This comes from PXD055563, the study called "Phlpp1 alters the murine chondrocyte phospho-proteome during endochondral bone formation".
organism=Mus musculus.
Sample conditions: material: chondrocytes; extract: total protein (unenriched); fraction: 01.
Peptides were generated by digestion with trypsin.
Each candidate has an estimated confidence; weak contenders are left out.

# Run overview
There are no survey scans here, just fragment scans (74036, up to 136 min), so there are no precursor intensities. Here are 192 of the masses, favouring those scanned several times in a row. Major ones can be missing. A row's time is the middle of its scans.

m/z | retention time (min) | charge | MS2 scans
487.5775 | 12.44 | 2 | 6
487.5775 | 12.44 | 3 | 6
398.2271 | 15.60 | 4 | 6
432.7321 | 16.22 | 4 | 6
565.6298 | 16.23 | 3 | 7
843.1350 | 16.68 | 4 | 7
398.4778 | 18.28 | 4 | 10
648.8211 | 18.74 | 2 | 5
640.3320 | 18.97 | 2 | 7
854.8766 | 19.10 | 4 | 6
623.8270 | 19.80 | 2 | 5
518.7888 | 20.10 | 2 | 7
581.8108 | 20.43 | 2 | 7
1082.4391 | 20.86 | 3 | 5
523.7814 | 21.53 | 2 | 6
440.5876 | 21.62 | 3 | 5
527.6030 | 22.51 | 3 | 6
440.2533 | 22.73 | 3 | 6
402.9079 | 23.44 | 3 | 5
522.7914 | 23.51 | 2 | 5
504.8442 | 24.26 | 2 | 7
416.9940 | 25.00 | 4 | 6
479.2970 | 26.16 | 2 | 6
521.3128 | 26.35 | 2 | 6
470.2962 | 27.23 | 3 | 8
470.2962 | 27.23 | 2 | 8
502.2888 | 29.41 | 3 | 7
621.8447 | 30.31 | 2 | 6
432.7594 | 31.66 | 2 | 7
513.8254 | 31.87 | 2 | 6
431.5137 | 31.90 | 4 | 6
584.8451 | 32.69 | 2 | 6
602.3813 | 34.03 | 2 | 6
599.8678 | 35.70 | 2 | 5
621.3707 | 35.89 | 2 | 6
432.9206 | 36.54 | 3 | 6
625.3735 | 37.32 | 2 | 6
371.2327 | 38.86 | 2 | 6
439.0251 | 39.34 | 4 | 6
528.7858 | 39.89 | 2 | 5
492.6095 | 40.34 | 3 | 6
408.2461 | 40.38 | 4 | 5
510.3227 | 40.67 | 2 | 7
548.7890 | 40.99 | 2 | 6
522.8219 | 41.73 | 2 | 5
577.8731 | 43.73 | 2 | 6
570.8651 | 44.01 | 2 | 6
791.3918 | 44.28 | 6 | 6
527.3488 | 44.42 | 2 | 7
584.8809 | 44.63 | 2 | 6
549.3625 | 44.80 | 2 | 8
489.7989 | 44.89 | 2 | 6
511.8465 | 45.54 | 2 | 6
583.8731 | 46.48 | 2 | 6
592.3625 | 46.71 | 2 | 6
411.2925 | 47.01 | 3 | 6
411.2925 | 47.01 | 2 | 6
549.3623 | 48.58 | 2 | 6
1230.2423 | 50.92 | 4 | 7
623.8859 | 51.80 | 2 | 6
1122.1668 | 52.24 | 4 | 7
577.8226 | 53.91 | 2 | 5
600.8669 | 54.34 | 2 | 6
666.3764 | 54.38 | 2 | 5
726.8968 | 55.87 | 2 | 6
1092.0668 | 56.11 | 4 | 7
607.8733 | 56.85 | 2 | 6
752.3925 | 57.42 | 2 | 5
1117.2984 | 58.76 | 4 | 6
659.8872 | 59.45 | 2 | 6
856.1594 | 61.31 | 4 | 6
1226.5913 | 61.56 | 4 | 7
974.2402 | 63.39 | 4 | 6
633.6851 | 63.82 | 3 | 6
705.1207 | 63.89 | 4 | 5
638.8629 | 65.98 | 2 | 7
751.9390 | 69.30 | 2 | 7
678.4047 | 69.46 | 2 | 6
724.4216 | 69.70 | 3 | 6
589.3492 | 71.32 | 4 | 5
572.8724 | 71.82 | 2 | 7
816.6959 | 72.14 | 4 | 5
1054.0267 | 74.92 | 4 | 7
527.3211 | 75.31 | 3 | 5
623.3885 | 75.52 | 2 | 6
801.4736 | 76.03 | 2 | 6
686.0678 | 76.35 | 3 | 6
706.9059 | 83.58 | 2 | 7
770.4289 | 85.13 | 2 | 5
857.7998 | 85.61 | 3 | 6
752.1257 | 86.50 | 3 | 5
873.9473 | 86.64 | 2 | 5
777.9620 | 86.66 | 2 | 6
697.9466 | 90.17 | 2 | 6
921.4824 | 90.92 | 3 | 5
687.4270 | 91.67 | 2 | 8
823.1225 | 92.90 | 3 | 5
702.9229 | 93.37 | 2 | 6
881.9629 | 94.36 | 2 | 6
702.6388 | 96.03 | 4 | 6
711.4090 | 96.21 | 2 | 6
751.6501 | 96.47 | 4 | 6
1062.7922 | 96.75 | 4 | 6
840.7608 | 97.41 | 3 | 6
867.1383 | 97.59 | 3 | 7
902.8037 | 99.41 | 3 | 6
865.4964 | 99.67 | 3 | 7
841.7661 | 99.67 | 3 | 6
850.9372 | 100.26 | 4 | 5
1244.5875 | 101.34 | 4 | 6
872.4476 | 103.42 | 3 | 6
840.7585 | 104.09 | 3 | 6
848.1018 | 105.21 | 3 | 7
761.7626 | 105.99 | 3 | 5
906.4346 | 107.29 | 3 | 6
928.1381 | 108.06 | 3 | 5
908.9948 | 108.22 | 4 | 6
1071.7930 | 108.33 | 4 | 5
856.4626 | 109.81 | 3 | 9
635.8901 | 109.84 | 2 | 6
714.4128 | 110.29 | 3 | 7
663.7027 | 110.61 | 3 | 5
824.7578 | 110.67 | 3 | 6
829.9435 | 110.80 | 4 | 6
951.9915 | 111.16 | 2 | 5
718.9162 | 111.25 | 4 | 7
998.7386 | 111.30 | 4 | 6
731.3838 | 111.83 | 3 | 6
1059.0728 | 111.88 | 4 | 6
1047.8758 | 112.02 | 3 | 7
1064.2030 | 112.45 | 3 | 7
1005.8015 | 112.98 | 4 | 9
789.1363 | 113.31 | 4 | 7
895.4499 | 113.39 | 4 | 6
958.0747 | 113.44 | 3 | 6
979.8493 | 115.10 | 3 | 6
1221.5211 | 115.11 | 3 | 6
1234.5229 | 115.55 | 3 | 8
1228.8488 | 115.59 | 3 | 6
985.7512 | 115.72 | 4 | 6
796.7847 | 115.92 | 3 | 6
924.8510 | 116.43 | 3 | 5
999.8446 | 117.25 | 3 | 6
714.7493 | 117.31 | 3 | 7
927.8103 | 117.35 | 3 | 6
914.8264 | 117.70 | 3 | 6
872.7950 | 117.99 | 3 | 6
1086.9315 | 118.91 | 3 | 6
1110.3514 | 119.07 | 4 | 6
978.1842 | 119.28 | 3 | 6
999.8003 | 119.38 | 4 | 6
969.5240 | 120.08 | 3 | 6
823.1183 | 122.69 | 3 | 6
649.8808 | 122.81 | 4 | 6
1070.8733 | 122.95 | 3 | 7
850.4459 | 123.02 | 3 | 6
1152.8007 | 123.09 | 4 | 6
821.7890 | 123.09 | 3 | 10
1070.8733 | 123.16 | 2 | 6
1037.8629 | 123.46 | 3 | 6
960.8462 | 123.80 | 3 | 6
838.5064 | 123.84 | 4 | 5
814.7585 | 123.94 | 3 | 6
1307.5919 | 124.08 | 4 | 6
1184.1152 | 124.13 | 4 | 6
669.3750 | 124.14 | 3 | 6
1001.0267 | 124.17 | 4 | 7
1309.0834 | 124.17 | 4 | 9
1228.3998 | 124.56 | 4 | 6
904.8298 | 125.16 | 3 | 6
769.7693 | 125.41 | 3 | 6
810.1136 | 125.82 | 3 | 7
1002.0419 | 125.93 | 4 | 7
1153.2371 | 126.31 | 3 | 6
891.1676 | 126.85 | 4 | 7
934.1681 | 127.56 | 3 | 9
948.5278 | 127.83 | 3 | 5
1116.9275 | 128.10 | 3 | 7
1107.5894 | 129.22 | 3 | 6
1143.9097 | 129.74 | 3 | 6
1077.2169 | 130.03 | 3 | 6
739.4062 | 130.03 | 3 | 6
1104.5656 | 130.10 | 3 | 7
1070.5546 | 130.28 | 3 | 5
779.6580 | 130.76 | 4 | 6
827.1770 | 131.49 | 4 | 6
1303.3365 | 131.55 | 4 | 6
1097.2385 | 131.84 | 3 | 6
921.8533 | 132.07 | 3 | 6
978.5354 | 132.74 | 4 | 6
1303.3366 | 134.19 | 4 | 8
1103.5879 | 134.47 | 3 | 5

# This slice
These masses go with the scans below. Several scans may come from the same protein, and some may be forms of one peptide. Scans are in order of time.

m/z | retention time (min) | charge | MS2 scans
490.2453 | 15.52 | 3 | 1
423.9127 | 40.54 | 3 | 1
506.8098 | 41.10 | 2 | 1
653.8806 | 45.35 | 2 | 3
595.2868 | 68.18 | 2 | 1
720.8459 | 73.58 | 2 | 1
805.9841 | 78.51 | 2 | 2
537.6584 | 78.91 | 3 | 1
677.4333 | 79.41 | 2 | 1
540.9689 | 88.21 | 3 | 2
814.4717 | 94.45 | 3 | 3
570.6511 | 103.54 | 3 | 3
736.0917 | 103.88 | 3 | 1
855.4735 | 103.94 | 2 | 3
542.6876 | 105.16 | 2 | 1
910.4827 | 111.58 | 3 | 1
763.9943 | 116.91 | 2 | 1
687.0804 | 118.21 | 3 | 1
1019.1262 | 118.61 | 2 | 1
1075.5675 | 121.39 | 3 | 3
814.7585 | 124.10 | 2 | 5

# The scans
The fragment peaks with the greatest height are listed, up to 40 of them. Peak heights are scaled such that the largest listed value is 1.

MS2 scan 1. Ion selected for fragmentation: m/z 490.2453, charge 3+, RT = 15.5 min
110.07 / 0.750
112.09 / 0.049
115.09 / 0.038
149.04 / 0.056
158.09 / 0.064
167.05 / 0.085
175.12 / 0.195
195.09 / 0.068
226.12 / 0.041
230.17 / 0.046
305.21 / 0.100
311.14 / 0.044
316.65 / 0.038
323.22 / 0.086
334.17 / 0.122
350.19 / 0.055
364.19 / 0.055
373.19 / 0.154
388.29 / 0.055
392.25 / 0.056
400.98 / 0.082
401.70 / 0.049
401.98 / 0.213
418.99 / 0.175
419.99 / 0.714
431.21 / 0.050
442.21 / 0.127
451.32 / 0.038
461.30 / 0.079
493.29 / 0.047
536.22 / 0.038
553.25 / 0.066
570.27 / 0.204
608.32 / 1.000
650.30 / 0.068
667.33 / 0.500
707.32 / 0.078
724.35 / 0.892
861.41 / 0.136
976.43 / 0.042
Peak labels:
175.12 y1 +R
442.21 y3 +NH[Oxidation]
570.27 y4 +Q
667.33 y5 +P
334.17 y5 2+
724.35 y6 +G
861.41 y7 +H
431.21 y7 2+
976.43 y8 +D
392.25 b1 +[TMTpro]-S
493.29 b2 +T
608.32 b3 +D
373.19 b4 2+ +H
401.70 b5 2+ +G
158.09 y1-NH3
311.14 y2-NH3
553.25 y4-NH3
650.30 y5-NH3
707.32 y6-NH3
364.19 b4-H2O 2+
195.09 int. HG
226.12 int. PQ
110.07 immonium H
112.09 immonium R-NH3
305.21 cleaved tag
Plausible peptides:
#1 [TMTpro]-STDHGPQNH[Oxidation]R, 75%
Protein: Mitochondrial 10-formyltetrahydrofolate dehydrogenase (Aldh1l2, Q8K009), if the peptide is right

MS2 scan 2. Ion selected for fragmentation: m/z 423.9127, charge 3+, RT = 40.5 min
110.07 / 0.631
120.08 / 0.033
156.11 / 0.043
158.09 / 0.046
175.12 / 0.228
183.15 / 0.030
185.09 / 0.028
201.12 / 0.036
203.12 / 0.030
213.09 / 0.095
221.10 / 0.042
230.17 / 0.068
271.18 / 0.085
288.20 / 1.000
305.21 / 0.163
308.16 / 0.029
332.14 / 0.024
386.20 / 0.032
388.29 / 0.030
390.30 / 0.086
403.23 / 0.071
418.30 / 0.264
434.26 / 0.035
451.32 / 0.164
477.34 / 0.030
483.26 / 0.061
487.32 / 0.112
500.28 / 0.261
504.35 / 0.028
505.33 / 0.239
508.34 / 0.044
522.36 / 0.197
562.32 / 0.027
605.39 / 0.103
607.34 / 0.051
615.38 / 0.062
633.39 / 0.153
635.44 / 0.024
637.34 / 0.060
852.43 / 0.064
Peak labels:
175.12 y1 +R
288.20 y2 +I
403.23 y3 +D
500.28 y4 +P
637.34 y5 +H
852.43 y7 +SQ
418.30 b1 +[TMTpro]-L
505.33 b2 +S
633.39 b3 +Q
434.26 b5 2+ +HP
158.09 y1-NH3
271.18 y2-NH3
386.20 y3-NH3
483.26 y4-NH3
487.32 b2-H2O
615.38 b3-H2O
390.30 a1
477.34 a2
605.39 a3
185.09 int. PD-CO
213.09 int. PD
110.07 immonium H
305.21 cleaved tag
Plausible peptides:
#1 [TMTpro]-LSQHPDIR, 99%
Protein: Mitochondrial 10-formyltetrahydrofolate dehydrogenase (Aldh1l2, Q8K009)

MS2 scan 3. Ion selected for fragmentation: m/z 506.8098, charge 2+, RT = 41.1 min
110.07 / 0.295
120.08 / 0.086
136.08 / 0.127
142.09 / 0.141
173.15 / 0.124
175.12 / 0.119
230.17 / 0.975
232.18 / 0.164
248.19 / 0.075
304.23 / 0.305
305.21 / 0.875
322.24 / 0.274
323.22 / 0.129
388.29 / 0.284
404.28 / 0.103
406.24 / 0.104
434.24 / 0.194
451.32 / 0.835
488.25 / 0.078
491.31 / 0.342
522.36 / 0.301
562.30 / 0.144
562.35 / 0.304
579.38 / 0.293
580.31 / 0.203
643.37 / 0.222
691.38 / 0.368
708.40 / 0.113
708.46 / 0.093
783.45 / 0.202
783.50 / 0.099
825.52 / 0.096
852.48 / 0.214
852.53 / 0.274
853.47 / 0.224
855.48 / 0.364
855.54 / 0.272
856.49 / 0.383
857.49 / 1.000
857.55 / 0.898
Peak labels: none
Plausible peptides: unidentified

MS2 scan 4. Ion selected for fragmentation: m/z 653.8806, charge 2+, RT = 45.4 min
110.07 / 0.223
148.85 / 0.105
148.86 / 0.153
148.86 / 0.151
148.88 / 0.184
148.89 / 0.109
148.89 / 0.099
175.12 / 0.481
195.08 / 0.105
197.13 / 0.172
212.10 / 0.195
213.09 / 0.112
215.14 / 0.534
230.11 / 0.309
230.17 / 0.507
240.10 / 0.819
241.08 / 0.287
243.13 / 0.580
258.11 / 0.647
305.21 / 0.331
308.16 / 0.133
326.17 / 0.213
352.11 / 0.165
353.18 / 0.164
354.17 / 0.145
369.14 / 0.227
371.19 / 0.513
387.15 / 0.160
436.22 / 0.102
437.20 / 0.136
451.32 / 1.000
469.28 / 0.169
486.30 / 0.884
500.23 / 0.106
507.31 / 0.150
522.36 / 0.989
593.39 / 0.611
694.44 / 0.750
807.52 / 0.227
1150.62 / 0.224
Peak labels:
451.32 y1 +K[TMTpro]
522.36 y2 +A
593.39 y3 +A
694.44 y4 +T
807.52 y5 +L
243.13 b2 +IE
371.19 b3 +Q
500.23 b4 +E
353.18 b3-H2O
354.17 b3-NH3
215.14 a2
230.11 int. EQ-CO
240.10 int. EQ-H2O
258.11 int. EQ
369.14 int. EQE-H2O
387.15 int. EQE
305.21 cleaved tag
Plausible peptides:
#1 IEQELTAAK[TMTpro], 99%
Protein: Charged multivesicular body protein 4b (Chmp4b, Q9D8B3)

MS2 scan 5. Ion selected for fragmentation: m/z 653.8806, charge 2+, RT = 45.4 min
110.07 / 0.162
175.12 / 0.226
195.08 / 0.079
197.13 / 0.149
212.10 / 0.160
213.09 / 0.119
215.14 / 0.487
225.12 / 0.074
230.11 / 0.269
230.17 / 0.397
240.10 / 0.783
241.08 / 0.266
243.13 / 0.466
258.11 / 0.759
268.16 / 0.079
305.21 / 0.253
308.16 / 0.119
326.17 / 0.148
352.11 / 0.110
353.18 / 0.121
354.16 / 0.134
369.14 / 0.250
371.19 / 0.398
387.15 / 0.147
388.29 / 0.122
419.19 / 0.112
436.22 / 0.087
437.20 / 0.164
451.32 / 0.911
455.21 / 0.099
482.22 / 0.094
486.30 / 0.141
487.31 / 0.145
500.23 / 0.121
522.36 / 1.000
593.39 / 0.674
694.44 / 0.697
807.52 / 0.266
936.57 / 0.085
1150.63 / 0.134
Same precursor as scan 4 and at about the same time. The peaks in common include scan 4's b2, b3, b4, y1, y2, y3, y4 and y5.
Peak labels:
451.32 y1 +K[TMTpro]
522.36 y2 +A
593.39 y3 +A
694.44 y4 +T
807.52 y5 +L
936.57 y6 +E
243.13 b2 +IE
371.19 b3 +Q
500.23 b4 +E
225.12 b2-H2O
353.18 b3-H2O
354.16 b3-NH3
482.22 b4-H2O
215.14 a2
230.11 int. EQ-CO
240.10 int. EQ-H2O
258.11 int. EQ
369.14 int. EQE-H2O
387.15 int. EQE
305.21 cleaved tag
Plausible peptides:
#1 IEQELTAAK[TMTpro], 99%
Protein: Charged multivesicular body protein 4b (Chmp4b, Q9D8B3)

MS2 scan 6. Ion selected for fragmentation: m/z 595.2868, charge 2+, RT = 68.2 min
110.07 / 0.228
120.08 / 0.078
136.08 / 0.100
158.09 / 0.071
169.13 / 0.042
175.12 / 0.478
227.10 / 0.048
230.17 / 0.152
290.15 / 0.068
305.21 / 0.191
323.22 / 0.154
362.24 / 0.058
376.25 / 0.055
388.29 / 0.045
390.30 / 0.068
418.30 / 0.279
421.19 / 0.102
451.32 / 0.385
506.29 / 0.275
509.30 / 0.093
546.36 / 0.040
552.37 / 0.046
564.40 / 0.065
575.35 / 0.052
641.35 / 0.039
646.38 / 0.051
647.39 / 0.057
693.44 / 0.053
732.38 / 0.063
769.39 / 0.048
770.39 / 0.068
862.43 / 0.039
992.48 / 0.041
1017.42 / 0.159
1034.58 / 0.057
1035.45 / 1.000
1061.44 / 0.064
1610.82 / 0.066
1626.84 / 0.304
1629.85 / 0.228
Peak labels:
175.12 y1 +R
290.15 y2 +D
421.19 y3 +M
362.24 b1 +[TMTpro]-G
509.30 b2 +F
769.39 b4 +ME
158.09 y1-NH3
120.08 immonium F
305.21 cleaved tag
Plausible peptides:
#1 [TMTpro]-GFMEMDR, 98%
Protein: Lipid droplet-regulating VLDL assembly factor AUP1 (Aup1, P70295)

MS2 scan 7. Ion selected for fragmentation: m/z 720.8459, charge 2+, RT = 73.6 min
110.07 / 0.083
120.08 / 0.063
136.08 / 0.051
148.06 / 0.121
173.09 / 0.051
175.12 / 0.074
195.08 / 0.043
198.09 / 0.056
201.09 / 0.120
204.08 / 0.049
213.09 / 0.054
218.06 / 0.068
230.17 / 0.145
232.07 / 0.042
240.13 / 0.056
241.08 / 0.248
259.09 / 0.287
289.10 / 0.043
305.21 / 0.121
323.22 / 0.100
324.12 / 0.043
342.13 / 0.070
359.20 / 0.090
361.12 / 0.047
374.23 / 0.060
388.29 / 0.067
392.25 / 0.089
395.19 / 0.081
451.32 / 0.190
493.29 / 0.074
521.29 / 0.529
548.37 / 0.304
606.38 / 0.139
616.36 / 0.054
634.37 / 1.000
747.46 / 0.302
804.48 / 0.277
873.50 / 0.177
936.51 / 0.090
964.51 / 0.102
Peak labels:
148.06 y1 +E
392.25 b1 +[TMTpro]-S
521.29 b2 +E
634.37 b3 +L
747.46 b4 +L
804.48 b5 +G
964.51 b6 +C[Carbamidomethyl]
259.09 y2-H2O
616.36 b3-H2O
493.29 a2
606.38 a3
936.51 a6
173.09 int. AE-CO
201.09 int. AE
204.08 int. C[Carbamidomethyl]A-CO
218.06 int. GC[Carbamidomethyl]
232.07 int. C[Carbamidomethyl]A
289.10 int. GC[Carbamidomethyl]A
361.12 int. C[Carbamidomethyl]AE
305.21 cleaved tag
Plausible peptides:
#1 [TMTpro]-SELLGC[Carbamidomethyl]AEEE, 99%
Protein: EGF-like repeat and discoidin I-like domain-containing protein 3 (Edil3, O35474)

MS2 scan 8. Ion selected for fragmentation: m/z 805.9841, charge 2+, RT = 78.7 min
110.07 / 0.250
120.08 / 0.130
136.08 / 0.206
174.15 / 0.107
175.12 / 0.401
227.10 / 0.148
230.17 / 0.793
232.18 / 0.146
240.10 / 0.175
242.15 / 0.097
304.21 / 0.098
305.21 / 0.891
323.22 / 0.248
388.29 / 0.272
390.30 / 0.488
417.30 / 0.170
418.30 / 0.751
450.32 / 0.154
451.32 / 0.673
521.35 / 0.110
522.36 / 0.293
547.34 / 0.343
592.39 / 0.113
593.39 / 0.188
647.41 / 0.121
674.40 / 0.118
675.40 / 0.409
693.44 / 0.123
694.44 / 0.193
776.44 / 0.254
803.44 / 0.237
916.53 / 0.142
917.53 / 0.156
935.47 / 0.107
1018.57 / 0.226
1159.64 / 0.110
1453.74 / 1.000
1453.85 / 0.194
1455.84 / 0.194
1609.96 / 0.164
Against scan 4, this peptide measures about 304.21 Da heavier. Shared peaks include that scan's y1, y2, y3 and y4. Moved by the same mass: scan 4's b2 to 547.34, b3 to 675.40.
Peak labels:
451.32 y1 +K[TMTpro]
522.36 y2 +A
593.39 y3 +A
694.44 y4 +T
418.30 b1 +[TMTpro]-I
547.34 b2 +E
675.40 b3 +Q
917.53 b5 +EL
1018.57 b6 +T
390.30 a1
647.41 a3
305.21 cleaved tag
Plausible peptides:
#1 [TMTpro]-IEQELTAAK[TMTpro], 99%
Protein: Charged multivesicular body protein 4b (Chmp4b, Q9D8B3)

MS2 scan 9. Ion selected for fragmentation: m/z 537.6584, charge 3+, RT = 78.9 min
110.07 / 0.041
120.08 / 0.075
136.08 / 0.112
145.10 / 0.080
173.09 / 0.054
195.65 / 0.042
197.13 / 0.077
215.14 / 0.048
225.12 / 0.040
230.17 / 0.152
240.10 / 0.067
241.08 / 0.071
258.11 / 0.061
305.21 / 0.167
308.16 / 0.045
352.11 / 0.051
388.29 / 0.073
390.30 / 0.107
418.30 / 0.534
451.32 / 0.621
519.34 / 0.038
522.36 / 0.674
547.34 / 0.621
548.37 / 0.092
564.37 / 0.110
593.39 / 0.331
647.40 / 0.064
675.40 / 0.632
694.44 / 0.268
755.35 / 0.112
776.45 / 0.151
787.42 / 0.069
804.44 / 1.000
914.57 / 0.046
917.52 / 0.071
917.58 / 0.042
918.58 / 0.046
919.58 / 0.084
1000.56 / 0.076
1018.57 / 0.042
Same neutral mass as scan 8, in a different charge state and at about the same time. The peaks in common include scan 8's b2, b3, b5, b6, y1, y2, y3 and y4.
Peak labels:
451.32 y1 +K[TMTpro]
522.36 y2 +A
593.39 y3 +A
694.44 y4 +T
418.30 b1 +[TMTpro]-I
547.34 b2 +E
675.40 b3 +Q
804.44 b4 +E
917.52 b5 +L
1018.57 b6 +T
787.42 b4-NH3
1000.56 b6-H2O
390.30 a1
519.34 a2
647.40 a3
776.45 a4
145.10 int. TA-CO
173.09 int. TA
197.13 int. LT-H2O
215.14 int. LT
240.10 int. EQ-H2O
258.11 int. EQ
305.21 cleaved tag
Plausible peptides:
#1 [TMTpro]-IEQELTAAK[TMTpro], 99%
Protein: Charged multivesicular body protein 4b (Chmp4b, Q9D8B3)

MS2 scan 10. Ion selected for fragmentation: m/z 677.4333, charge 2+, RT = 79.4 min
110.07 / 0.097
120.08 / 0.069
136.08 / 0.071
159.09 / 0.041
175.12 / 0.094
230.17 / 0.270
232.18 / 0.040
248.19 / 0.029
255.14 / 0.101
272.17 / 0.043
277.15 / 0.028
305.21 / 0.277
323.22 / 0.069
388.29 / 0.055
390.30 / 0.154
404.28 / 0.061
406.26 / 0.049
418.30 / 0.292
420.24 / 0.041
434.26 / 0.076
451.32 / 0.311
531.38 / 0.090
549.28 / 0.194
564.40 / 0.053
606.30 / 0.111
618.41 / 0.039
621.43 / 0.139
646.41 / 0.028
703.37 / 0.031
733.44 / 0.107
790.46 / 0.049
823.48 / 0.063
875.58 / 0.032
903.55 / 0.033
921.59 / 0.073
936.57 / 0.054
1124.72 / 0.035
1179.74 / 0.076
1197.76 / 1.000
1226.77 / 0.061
Peak labels:
451.32 y1 +K[TMTpro]
564.40 y2 +L
621.43 y3 +G
823.48 y5 +SD
936.57 y6 +I
418.30 b1 +[TMTpro]-I
531.38 b2 +I
618.41 b3 +S
733.44 b4 +D
790.46 b5 +G
903.55 b6 +L
390.30 a1
305.21 cleaved tag
Plausible peptides:
#1 [TMTpro]-IISDGLK[TMTpro], 99%
Protein: DNA-directed RNA polymerase II subunit RPB2 (Polr2b, Q8CFI7)

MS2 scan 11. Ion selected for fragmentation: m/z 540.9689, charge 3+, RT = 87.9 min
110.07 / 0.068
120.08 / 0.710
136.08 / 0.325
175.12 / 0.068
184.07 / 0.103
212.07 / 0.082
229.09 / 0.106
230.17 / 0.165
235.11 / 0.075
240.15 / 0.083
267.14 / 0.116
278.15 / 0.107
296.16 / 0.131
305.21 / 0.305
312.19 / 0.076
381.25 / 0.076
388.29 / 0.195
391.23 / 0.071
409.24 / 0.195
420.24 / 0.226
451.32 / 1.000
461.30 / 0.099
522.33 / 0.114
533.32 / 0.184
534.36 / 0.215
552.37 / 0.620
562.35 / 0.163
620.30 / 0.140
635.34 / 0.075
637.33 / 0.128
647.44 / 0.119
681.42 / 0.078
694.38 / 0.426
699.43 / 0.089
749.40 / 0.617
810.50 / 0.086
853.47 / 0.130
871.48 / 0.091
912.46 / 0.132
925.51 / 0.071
Peak labels:
451.32 y1 +K[TMTpro]
552.37 y2 +T
699.43 y3 +F
871.48 y5 +GD
229.09 b2 +NN
637.33 b6
534.36 y2-H2O
681.42 y3-H2O
853.47 y5-H2O
212.07 b2-NH3
620.30 b6-NH3
278.15 int. PPT-H2O
296.16 int. PPT
312.19 int. PTL
409.24 int. PPTL
522.33 int. PPTLI
120.08 immonium F
305.21 cleaved tag
Plausible peptides:
#1 NNPPTLIGDFTK[TMTpro], 99%
Protein: Serine/threonine-protein kinase 26 (Stk26, Q99JT2)

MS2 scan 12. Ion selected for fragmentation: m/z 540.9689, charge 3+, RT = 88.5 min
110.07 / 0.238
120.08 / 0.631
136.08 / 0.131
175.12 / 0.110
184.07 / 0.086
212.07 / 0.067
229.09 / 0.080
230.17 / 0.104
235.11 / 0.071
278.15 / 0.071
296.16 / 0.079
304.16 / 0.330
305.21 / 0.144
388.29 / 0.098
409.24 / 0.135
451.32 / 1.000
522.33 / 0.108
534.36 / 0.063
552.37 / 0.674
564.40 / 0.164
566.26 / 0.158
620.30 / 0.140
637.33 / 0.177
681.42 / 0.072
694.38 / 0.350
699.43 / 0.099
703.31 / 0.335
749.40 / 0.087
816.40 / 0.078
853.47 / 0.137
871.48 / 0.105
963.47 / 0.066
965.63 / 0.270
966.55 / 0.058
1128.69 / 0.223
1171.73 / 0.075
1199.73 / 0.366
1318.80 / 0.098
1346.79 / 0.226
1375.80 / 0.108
The same precursor as scan 11. Recurring here: that scan's b2, b6, y1, y2, y3 and y5.
Peak labels:
451.32 y1 +K[TMTpro]
552.37 y2 +T
699.43 y3 +F
871.48 y5 +GD
229.09 b2 +NN
637.33 b6
534.36 y2-H2O
681.42 y3-H2O
853.47 y5-H2O
966.55 y6-H2O
212.07 b2-NH3
620.30 b6-NH3
278.15 int. PPT-H2O
296.16 int. PPT
409.24 int. PPTL
522.33 int. PPTLI
120.08 immonium F
305.21 cleaved tag
Plausible peptides:
#1 NNPPTLIGDFTK[TMTpro], 99%
Protein: Serine/threonine-protein kinase 26 (Stk26, Q99JT2)

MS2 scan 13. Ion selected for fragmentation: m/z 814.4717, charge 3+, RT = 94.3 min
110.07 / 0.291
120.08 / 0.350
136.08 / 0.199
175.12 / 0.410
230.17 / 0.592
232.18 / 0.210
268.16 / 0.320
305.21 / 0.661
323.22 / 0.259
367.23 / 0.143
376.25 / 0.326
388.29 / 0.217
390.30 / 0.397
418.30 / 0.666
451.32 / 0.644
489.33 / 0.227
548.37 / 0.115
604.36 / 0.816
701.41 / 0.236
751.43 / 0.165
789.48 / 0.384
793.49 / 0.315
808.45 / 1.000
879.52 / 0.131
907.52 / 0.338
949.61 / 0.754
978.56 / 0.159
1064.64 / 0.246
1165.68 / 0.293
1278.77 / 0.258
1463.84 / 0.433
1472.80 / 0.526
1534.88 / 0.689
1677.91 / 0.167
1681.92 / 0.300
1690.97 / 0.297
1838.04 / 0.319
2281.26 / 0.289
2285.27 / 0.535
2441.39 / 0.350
Peak labels:
175.12 y1 +R
949.61 y5
1064.64 y6 +D
1165.68 y7 +T
1278.77 y8 +L
1463.84 y10 +GQ
1534.88 y11 +A
1690.97 y13 +GV
1838.04 y14 +F
418.30 b1 +[TMTpro]-L
489.33 b2 +A
604.36 b3 +D
751.43 b4 +F
808.45 b5 +G
907.52 b6 +V
978.56 b7 +A
390.30 a1
879.52 a6
2441.39 p
120.08 immonium F
305.21 cleaved tag
Plausible peptides:
#1 [TMTpro]-LADFGVAGQLTDTQIK[TMTpro]R, 99%
Protein: Serine/threonine-protein kinase 26 (Stk26, Q99JT2) (or a close relative)

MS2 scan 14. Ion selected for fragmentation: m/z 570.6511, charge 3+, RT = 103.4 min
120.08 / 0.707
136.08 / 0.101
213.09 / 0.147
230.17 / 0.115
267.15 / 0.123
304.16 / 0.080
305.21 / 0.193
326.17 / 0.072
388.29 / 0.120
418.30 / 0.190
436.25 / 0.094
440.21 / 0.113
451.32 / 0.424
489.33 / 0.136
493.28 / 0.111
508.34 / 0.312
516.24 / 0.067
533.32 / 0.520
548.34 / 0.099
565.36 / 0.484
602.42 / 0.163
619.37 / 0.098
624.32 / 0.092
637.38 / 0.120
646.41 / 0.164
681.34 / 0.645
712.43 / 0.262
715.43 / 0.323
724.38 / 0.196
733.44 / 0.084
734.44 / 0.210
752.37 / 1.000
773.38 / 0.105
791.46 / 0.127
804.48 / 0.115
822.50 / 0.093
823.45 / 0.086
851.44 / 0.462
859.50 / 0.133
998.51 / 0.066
Peak labels:
451.32 y1 +K[TMTpro]
565.36 y2 +N
712.43 y3 +F
859.50 y4 +F
436.25 b1 +[TMTpro]-M
493.28 b2 +G
624.32 b3 +M
681.34 b4 +G
752.37 b5 +A
851.44 b6 +V
998.51 b7 +F
548.34 y2-NH3
724.38 a5
823.45 a6
120.08 immonium F
305.21 cleaved tag
Plausible peptides:
#1 [TMTpro]-MGMGAVFFNK[TMTpro], 99%
Protein: Mitochondrial 10-formyltetrahydrofolate dehydrogenase (Aldh1l2, Q8K009)

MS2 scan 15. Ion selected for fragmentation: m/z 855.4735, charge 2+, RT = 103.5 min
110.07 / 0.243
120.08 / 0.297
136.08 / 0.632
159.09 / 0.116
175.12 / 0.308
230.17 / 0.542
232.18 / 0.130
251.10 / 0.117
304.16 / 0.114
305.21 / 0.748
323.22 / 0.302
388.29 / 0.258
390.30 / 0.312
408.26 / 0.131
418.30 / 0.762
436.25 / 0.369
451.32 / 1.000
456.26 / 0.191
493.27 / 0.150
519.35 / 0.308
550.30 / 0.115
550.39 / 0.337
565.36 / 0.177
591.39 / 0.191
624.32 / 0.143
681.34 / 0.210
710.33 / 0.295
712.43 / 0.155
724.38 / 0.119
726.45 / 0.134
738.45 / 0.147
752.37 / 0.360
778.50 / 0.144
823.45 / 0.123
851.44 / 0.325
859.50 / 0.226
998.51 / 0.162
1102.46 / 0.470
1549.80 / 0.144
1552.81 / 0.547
The same neutral mass as scan 14, at another charge and at about the same time. Recurring here: that scan's b4, b5, b6, b7, y1, y2, y3 and y4.
Peak labels:
451.32 y1 +K[TMTpro]
565.36 y2 +N
712.43 y3 +F
859.50 y4 +F
436.25 b1 +[TMTpro]-M
493.27 b2 +G
624.32 b3 +M
681.34 b4 +G
752.37 b5 +A
851.44 b6 +V
998.51 b7 +F
408.26 a1
724.38 a5
823.45 a6
120.08 immonium F
305.21 cleaved tag
Plausible peptides:
#1 [TMTpro]-MGMGAVFFNK[TMTpro], 99%
Protein: Mitochondrial 10-formyltetrahydrofolate dehydrogenase (Aldh1l2, Q8K009)

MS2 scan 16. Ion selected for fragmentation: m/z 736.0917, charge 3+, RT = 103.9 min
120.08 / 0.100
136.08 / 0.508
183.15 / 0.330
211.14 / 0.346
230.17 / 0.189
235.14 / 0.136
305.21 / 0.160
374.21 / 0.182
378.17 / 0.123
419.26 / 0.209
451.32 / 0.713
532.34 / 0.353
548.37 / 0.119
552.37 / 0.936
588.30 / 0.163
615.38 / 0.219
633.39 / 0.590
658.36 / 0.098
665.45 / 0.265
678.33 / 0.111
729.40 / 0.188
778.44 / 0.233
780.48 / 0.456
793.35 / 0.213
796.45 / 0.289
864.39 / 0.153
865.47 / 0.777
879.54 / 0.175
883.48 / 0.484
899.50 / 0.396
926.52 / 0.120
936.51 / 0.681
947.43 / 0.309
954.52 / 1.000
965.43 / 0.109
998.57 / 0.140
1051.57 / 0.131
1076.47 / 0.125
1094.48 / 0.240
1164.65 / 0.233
Peak labels:
451.32 y1 +K[TMTpro]
552.37 y2 +T
665.45 y3 +I
780.48 y4 +D
879.54 y5 +V
419.26 b1 +[TMTpro]-N
532.34 b2 +L
633.39 b3 +T
796.45 b4 +Y
883.48 b5 +S
954.52 b6 +A
1051.57 b7 +P
1164.65 b8 +L
615.38 b3-H2O
778.44 b4-H2O
865.47 b5-H2O
936.51 b6-H2O
926.52 a6
183.15 int. PL-CO
211.14 int. PL
374.21 int. PLY
378.17 int. YVD
588.30 int. PLYVD
136.08 immonium Y
305.21 cleaved tag
Plausible peptides:
#1 [TMTpro]-NLTYSAPLYVDITK[TMTpro], 99%
Protein: DNA-directed RNA polymerase II subunit RPB2 (Polr2b, Q8CFI7)

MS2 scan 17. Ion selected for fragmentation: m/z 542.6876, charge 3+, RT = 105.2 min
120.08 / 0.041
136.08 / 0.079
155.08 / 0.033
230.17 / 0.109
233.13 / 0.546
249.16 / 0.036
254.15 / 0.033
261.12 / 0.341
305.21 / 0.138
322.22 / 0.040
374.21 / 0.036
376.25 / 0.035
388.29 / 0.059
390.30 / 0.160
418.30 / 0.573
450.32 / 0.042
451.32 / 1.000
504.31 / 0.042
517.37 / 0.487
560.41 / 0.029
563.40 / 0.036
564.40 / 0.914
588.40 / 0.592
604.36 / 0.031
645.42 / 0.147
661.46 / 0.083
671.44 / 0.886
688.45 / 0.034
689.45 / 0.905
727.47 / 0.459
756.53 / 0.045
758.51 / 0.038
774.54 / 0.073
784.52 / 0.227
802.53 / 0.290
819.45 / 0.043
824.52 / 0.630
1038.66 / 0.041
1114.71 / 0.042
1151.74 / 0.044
Peak labels:
451.32 y1 +K[TMTpro]
564.40 y2 +I
727.47 y3 +Y
824.52 y4 +P
418.30 b1 +[TMTpro]-I
517.37 b2 +V
588.40 b3 +A
689.45 b4 +T
802.53 b5 +L
671.44 b4-H2O
784.52 b5-H2O
390.30 a1
560.41 a3
661.46 a4
774.54 a5
233.13 int. PY-CO
261.12 int. PY
374.21 int. LPY
136.08 immonium Y
305.21 cleaved tag
Plausible peptides:
#1 [TMTpro]-IVATLPYIK[TMTpro], 99%
Protein: DNA-directed RNA polymerase II subunit RPB2 (Polr2b, Q8CFI7)

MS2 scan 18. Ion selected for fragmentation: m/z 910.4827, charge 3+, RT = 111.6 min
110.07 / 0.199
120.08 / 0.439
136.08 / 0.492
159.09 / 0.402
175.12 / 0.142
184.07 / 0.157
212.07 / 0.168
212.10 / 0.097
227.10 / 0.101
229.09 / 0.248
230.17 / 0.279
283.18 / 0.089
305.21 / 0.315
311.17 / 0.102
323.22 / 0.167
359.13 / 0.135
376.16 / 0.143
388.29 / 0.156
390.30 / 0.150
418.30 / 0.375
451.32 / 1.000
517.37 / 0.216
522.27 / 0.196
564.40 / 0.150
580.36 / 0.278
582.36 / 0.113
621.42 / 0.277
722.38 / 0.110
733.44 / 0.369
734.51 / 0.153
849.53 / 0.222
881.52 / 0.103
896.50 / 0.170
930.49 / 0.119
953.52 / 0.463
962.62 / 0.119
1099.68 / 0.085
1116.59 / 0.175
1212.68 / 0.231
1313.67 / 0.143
Peak labels:
451.32 y1 +K[TMTpro]
580.36 y2 +E
881.52 y5 +STL
1212.68 y8 +PSF
418.30 b1 +[TMTpro]-L
517.37 b2 +V
733.44 b4 +SE
896.50 b5 +Y
953.52 b6 +G
1116.59 b7 +Y
1313.67 b9-H2O
390.30 a1
120.08 immonium F
136.08 immonium Y
159.09 immonium W
305.21 cleaved tag
Plausible peptides:
#1 [TMTpro]-LVSEYGYQSWPSFSTLEK[TMTpro], 99%
Protein: Beta-mannosidase (Manba, Q8K2I4)

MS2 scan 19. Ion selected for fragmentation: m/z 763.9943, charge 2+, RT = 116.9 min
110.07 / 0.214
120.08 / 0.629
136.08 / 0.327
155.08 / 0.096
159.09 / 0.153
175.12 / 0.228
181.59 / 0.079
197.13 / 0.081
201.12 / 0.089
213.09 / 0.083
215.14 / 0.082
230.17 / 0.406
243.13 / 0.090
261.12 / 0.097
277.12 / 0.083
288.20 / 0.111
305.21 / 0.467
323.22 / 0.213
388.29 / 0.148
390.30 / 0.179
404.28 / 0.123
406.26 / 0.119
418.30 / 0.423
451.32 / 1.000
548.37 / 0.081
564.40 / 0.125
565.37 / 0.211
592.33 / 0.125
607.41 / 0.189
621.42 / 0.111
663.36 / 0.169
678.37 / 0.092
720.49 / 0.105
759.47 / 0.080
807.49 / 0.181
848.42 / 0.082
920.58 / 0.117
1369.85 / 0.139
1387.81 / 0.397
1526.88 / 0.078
Peak labels:
451.32 y1 +K[TMTpro]
607.41 y3 +GV
720.49 y4 +I
418.30 b1 +[TMTpro]-L
565.37 b2 +F
807.49 b4 +EI
920.58 b5 +I
390.30 a1
120.08 immonium F
305.21 cleaved tag
Plausible peptides:
#1 [TMTpro]-LFEIIGVK[TMTpro], 99%
Protein: Tumor necrosis factor receptor superfamily member 21 (Tnfrsf21, Q9EPU5)

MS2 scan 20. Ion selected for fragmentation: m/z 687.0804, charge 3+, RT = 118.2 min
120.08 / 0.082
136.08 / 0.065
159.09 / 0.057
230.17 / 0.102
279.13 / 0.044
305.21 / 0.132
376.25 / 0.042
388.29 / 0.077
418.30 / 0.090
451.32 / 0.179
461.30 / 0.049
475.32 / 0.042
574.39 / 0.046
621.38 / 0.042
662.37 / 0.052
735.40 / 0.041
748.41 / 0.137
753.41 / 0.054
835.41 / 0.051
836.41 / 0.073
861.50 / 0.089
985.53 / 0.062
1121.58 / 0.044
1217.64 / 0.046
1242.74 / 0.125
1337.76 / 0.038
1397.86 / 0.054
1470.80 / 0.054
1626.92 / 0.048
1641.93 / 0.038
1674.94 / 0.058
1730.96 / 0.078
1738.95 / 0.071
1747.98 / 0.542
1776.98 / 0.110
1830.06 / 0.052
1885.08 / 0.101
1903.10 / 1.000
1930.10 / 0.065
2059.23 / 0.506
Peak labels: none
Plausible peptides: no reliable match

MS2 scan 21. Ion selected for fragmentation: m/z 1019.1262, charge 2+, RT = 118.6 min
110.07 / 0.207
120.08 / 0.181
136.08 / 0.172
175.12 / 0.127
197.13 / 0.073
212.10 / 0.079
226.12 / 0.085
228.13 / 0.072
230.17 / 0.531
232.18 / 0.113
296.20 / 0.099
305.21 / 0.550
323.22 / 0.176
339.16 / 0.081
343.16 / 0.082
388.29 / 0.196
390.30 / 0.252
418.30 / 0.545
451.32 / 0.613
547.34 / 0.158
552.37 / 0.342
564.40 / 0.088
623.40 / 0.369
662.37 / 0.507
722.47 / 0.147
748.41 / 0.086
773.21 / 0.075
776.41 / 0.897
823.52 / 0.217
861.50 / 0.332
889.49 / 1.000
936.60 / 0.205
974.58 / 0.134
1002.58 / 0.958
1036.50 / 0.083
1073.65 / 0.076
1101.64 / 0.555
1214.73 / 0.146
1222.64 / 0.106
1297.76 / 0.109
Peak labels:
451.32 y1 +K[TMTpro]
552.37 y2 +T
623.40 y3 +A
722.47 y4 +V
823.52 y5 +T
936.60 y6 +L
418.30 b1 +[TMTpro]-L
547.34 b2 +E
662.37 b3 +D
776.41 b4 +N
889.49 b5 +L
1002.58 b6 +L
1101.64 b7 +V
1214.73 b8 +L
1297.76 b9-H2O
390.30 a1
748.41 a4
861.50 a5
974.58 a6
1073.65 a7
228.13 int. NL
343.16 int. DNL
305.21 cleaved tag
Plausible peptides:
#1 [TMTpro]-LEDNLLVLTVATK[TMTpro], 99%
Protein: Procollagen-lysine,2-oxoglutarate 5-dioxygenase 1 (Plod1, Q9R0E2)

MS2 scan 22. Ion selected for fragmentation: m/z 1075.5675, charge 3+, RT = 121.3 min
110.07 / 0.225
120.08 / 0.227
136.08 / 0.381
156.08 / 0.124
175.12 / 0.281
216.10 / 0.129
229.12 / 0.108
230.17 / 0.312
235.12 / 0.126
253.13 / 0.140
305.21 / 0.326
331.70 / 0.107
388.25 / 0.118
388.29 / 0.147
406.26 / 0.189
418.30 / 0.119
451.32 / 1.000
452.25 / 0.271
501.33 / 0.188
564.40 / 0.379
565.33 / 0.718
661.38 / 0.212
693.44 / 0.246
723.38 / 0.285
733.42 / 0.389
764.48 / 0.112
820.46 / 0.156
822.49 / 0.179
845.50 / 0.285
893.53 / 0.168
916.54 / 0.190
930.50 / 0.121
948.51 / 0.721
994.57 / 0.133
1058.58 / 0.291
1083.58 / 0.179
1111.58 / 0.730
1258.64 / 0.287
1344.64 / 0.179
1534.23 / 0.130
Peak labels:
451.32 y1 +K[TMTpro]
564.40 y2 +L
693.44 y3 +E
822.49 y4 +E
893.53 y5 +A
994.57 y6 +T
452.25 b1 +[TMTpro]-M[Oxidation]
565.33 b2 +I
733.42 b4 +PA
820.46 b5 +S
948.51 b6 +Q
1111.58 b7 +Y
1258.64 b8 +F
501.33 b2-CH4SO
930.50 b6-H2O
1083.58 a7
216.10 int. SQ
229.12 int. VE
120.08 immonium F
136.08 immonium Y
305.21 cleaved tag
Plausible peptides:
#1 [TMTpro]-M[Oxidation]IPASQYFSAGETSVVELTAEELK[TMTpro], 99%
Protein: Mitochondrial 10-formyltetrahydrofolate dehydrogenase (Aldh1l2, Q8K009)

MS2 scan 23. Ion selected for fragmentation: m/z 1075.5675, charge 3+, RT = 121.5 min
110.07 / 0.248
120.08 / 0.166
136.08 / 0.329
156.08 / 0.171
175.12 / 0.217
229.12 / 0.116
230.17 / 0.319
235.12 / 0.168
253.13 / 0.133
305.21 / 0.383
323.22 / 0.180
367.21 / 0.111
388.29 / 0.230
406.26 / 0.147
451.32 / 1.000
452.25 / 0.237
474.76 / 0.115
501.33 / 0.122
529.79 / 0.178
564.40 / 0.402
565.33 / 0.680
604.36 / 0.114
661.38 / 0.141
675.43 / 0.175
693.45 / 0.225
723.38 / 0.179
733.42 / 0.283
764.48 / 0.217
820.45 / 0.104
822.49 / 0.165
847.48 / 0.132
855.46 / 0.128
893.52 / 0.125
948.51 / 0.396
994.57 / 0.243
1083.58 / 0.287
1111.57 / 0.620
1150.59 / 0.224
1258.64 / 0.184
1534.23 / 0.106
The same precursor as scan 22 and at about the same time. Recurring here: scan 22's b7, b8, y1, y2, y3, y4, y5 and y6.
Peak labels:
451.32 y1 +K[TMTpro]
564.40 y2 +L
693.45 y3 +E
822.49 y4 +E
893.52 y5 +A
994.57 y6 +T
452.25 b1 +[TMTpro]-M[Oxidation]
565.33 b2 +I
733.42 b4 +PA
820.45 b5 +S
948.51 b6 +Q
1111.57 b7 +Y
1258.64 b8 +F
675.43 y3-H2O
501.33 b2-CH4SO
1083.58 a7
229.12 int. VE
120.08 immonium F
136.08 immonium Y
305.21 cleaved tag
Plausible peptides:
#1 [TMTpro]-M[Oxidation]IPASQYFSAGETSVVELTAEELK[TMTpro], 99%
Protein: Mitochondrial 10-formyltetrahydrofolate dehydrogenase (Aldh1l2, Q8K009)

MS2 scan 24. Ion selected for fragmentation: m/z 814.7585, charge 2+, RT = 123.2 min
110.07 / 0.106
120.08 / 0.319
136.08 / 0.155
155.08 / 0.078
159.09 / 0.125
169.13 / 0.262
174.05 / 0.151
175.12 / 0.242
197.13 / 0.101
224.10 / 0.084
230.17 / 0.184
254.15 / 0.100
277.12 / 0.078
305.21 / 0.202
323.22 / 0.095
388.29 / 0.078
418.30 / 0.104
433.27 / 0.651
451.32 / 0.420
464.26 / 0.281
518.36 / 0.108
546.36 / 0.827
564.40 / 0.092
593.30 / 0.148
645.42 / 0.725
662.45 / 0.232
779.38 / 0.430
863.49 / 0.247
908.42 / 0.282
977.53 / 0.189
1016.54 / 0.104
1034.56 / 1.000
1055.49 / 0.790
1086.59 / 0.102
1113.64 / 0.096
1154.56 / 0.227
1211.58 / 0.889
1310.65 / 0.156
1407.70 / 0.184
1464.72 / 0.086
Peak labels: none
Plausible peptides: no confident match

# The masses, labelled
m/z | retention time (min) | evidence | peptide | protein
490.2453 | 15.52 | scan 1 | [TMTpro]-STDHGPQNH[Oxidation]R (uncertain) | Aldh1l2, if the peptide is right
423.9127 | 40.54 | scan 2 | [TMTpro]-LSQHPDIR | Aldh1l2
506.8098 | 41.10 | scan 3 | not assigned | -
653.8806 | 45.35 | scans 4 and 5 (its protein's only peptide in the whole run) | IEQELTAAK[TMTpro] | Chmp4b (rests on one peptide)
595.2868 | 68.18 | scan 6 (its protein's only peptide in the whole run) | [TMTpro]-GFMEMDR | Aup1 (rests on one peptide)
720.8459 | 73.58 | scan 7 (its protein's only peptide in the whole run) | [TMTpro]-SELLGC[Carbamidomethyl]AEEE | Edil3 (rests on one peptide)
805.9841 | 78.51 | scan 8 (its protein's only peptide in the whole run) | [TMTpro]-IEQELTAAK[TMTpro] | Chmp4b (rests on one peptide)
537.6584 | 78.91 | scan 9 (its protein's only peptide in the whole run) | [TMTpro]-IEQELTAAK[TMTpro] | Chmp4b (rests on one peptide)
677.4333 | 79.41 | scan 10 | [TMTpro]-IISDGLK[TMTpro] | Polr2b
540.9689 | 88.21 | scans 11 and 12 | NNPPTLIGDFTK[TMTpro] | Stk26
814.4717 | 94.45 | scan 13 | [TMTpro]-LADFGVAGQLTDTQIK[TMTpro]R | Stk26 (or a close relative)
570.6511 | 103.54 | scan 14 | [TMTpro]-MGMGAVFFNK[TMTpro] | Aldh1l2
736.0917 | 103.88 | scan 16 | [TMTpro]-NLTYSAPLYVDITK[TMTpro] | Polr2b
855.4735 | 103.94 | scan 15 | [TMTpro]-MGMGAVFFNK[TMTpro] | Aldh1l2
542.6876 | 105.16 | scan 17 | [TMTpro]-IVATLPYIK[TMTpro] | Polr2b
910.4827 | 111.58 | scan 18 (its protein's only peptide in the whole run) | [TMTpro]-LVSEYGYQSWPSFSTLEK[TMTpro] | Manba (rests on one peptide)
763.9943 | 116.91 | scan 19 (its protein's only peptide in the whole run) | [TMTpro]-LFEIIGVK[TMTpro] | Tnfrsf21 (rests on one peptide)
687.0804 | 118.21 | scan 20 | not assigned | -
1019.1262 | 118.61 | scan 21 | [TMTpro]-LEDNLLVLTVATK[TMTpro] | Plod1
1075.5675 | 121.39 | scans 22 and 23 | [TMTpro]-M[Oxidation]IPASQYFSAGETSVVELTAEELK[TMTpro] | Aldh1l2
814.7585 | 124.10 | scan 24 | not assigned | -

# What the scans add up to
- Scans 2, 14, 15, 22 and 23: 3 peptides of Mitochondrial 10-formyltetrahydrofolate dehydrogenase (Aldh1l2, Q8K009). These scans cover residues 320-343, 658-665 and 715-724 of its 923 residues. Scan 1 may belong here too.
- Scans 10, 16 and 17: 3 peptides of DNA-directed RNA polymerase II subunit RPB2 (Polr2b, Q8CFI7). These scans cover residues 117-130, 256-264 and 439-445 of its 1174 residues.
- Scans 11, 12 and 13: 2 peptides of Serine/threonine-protein kinase 26 (Stk26, Q99JT2). These scans cover residues 160-176 and 234-245 of its 416 residues. 1 of the peptides could also come from a close relative.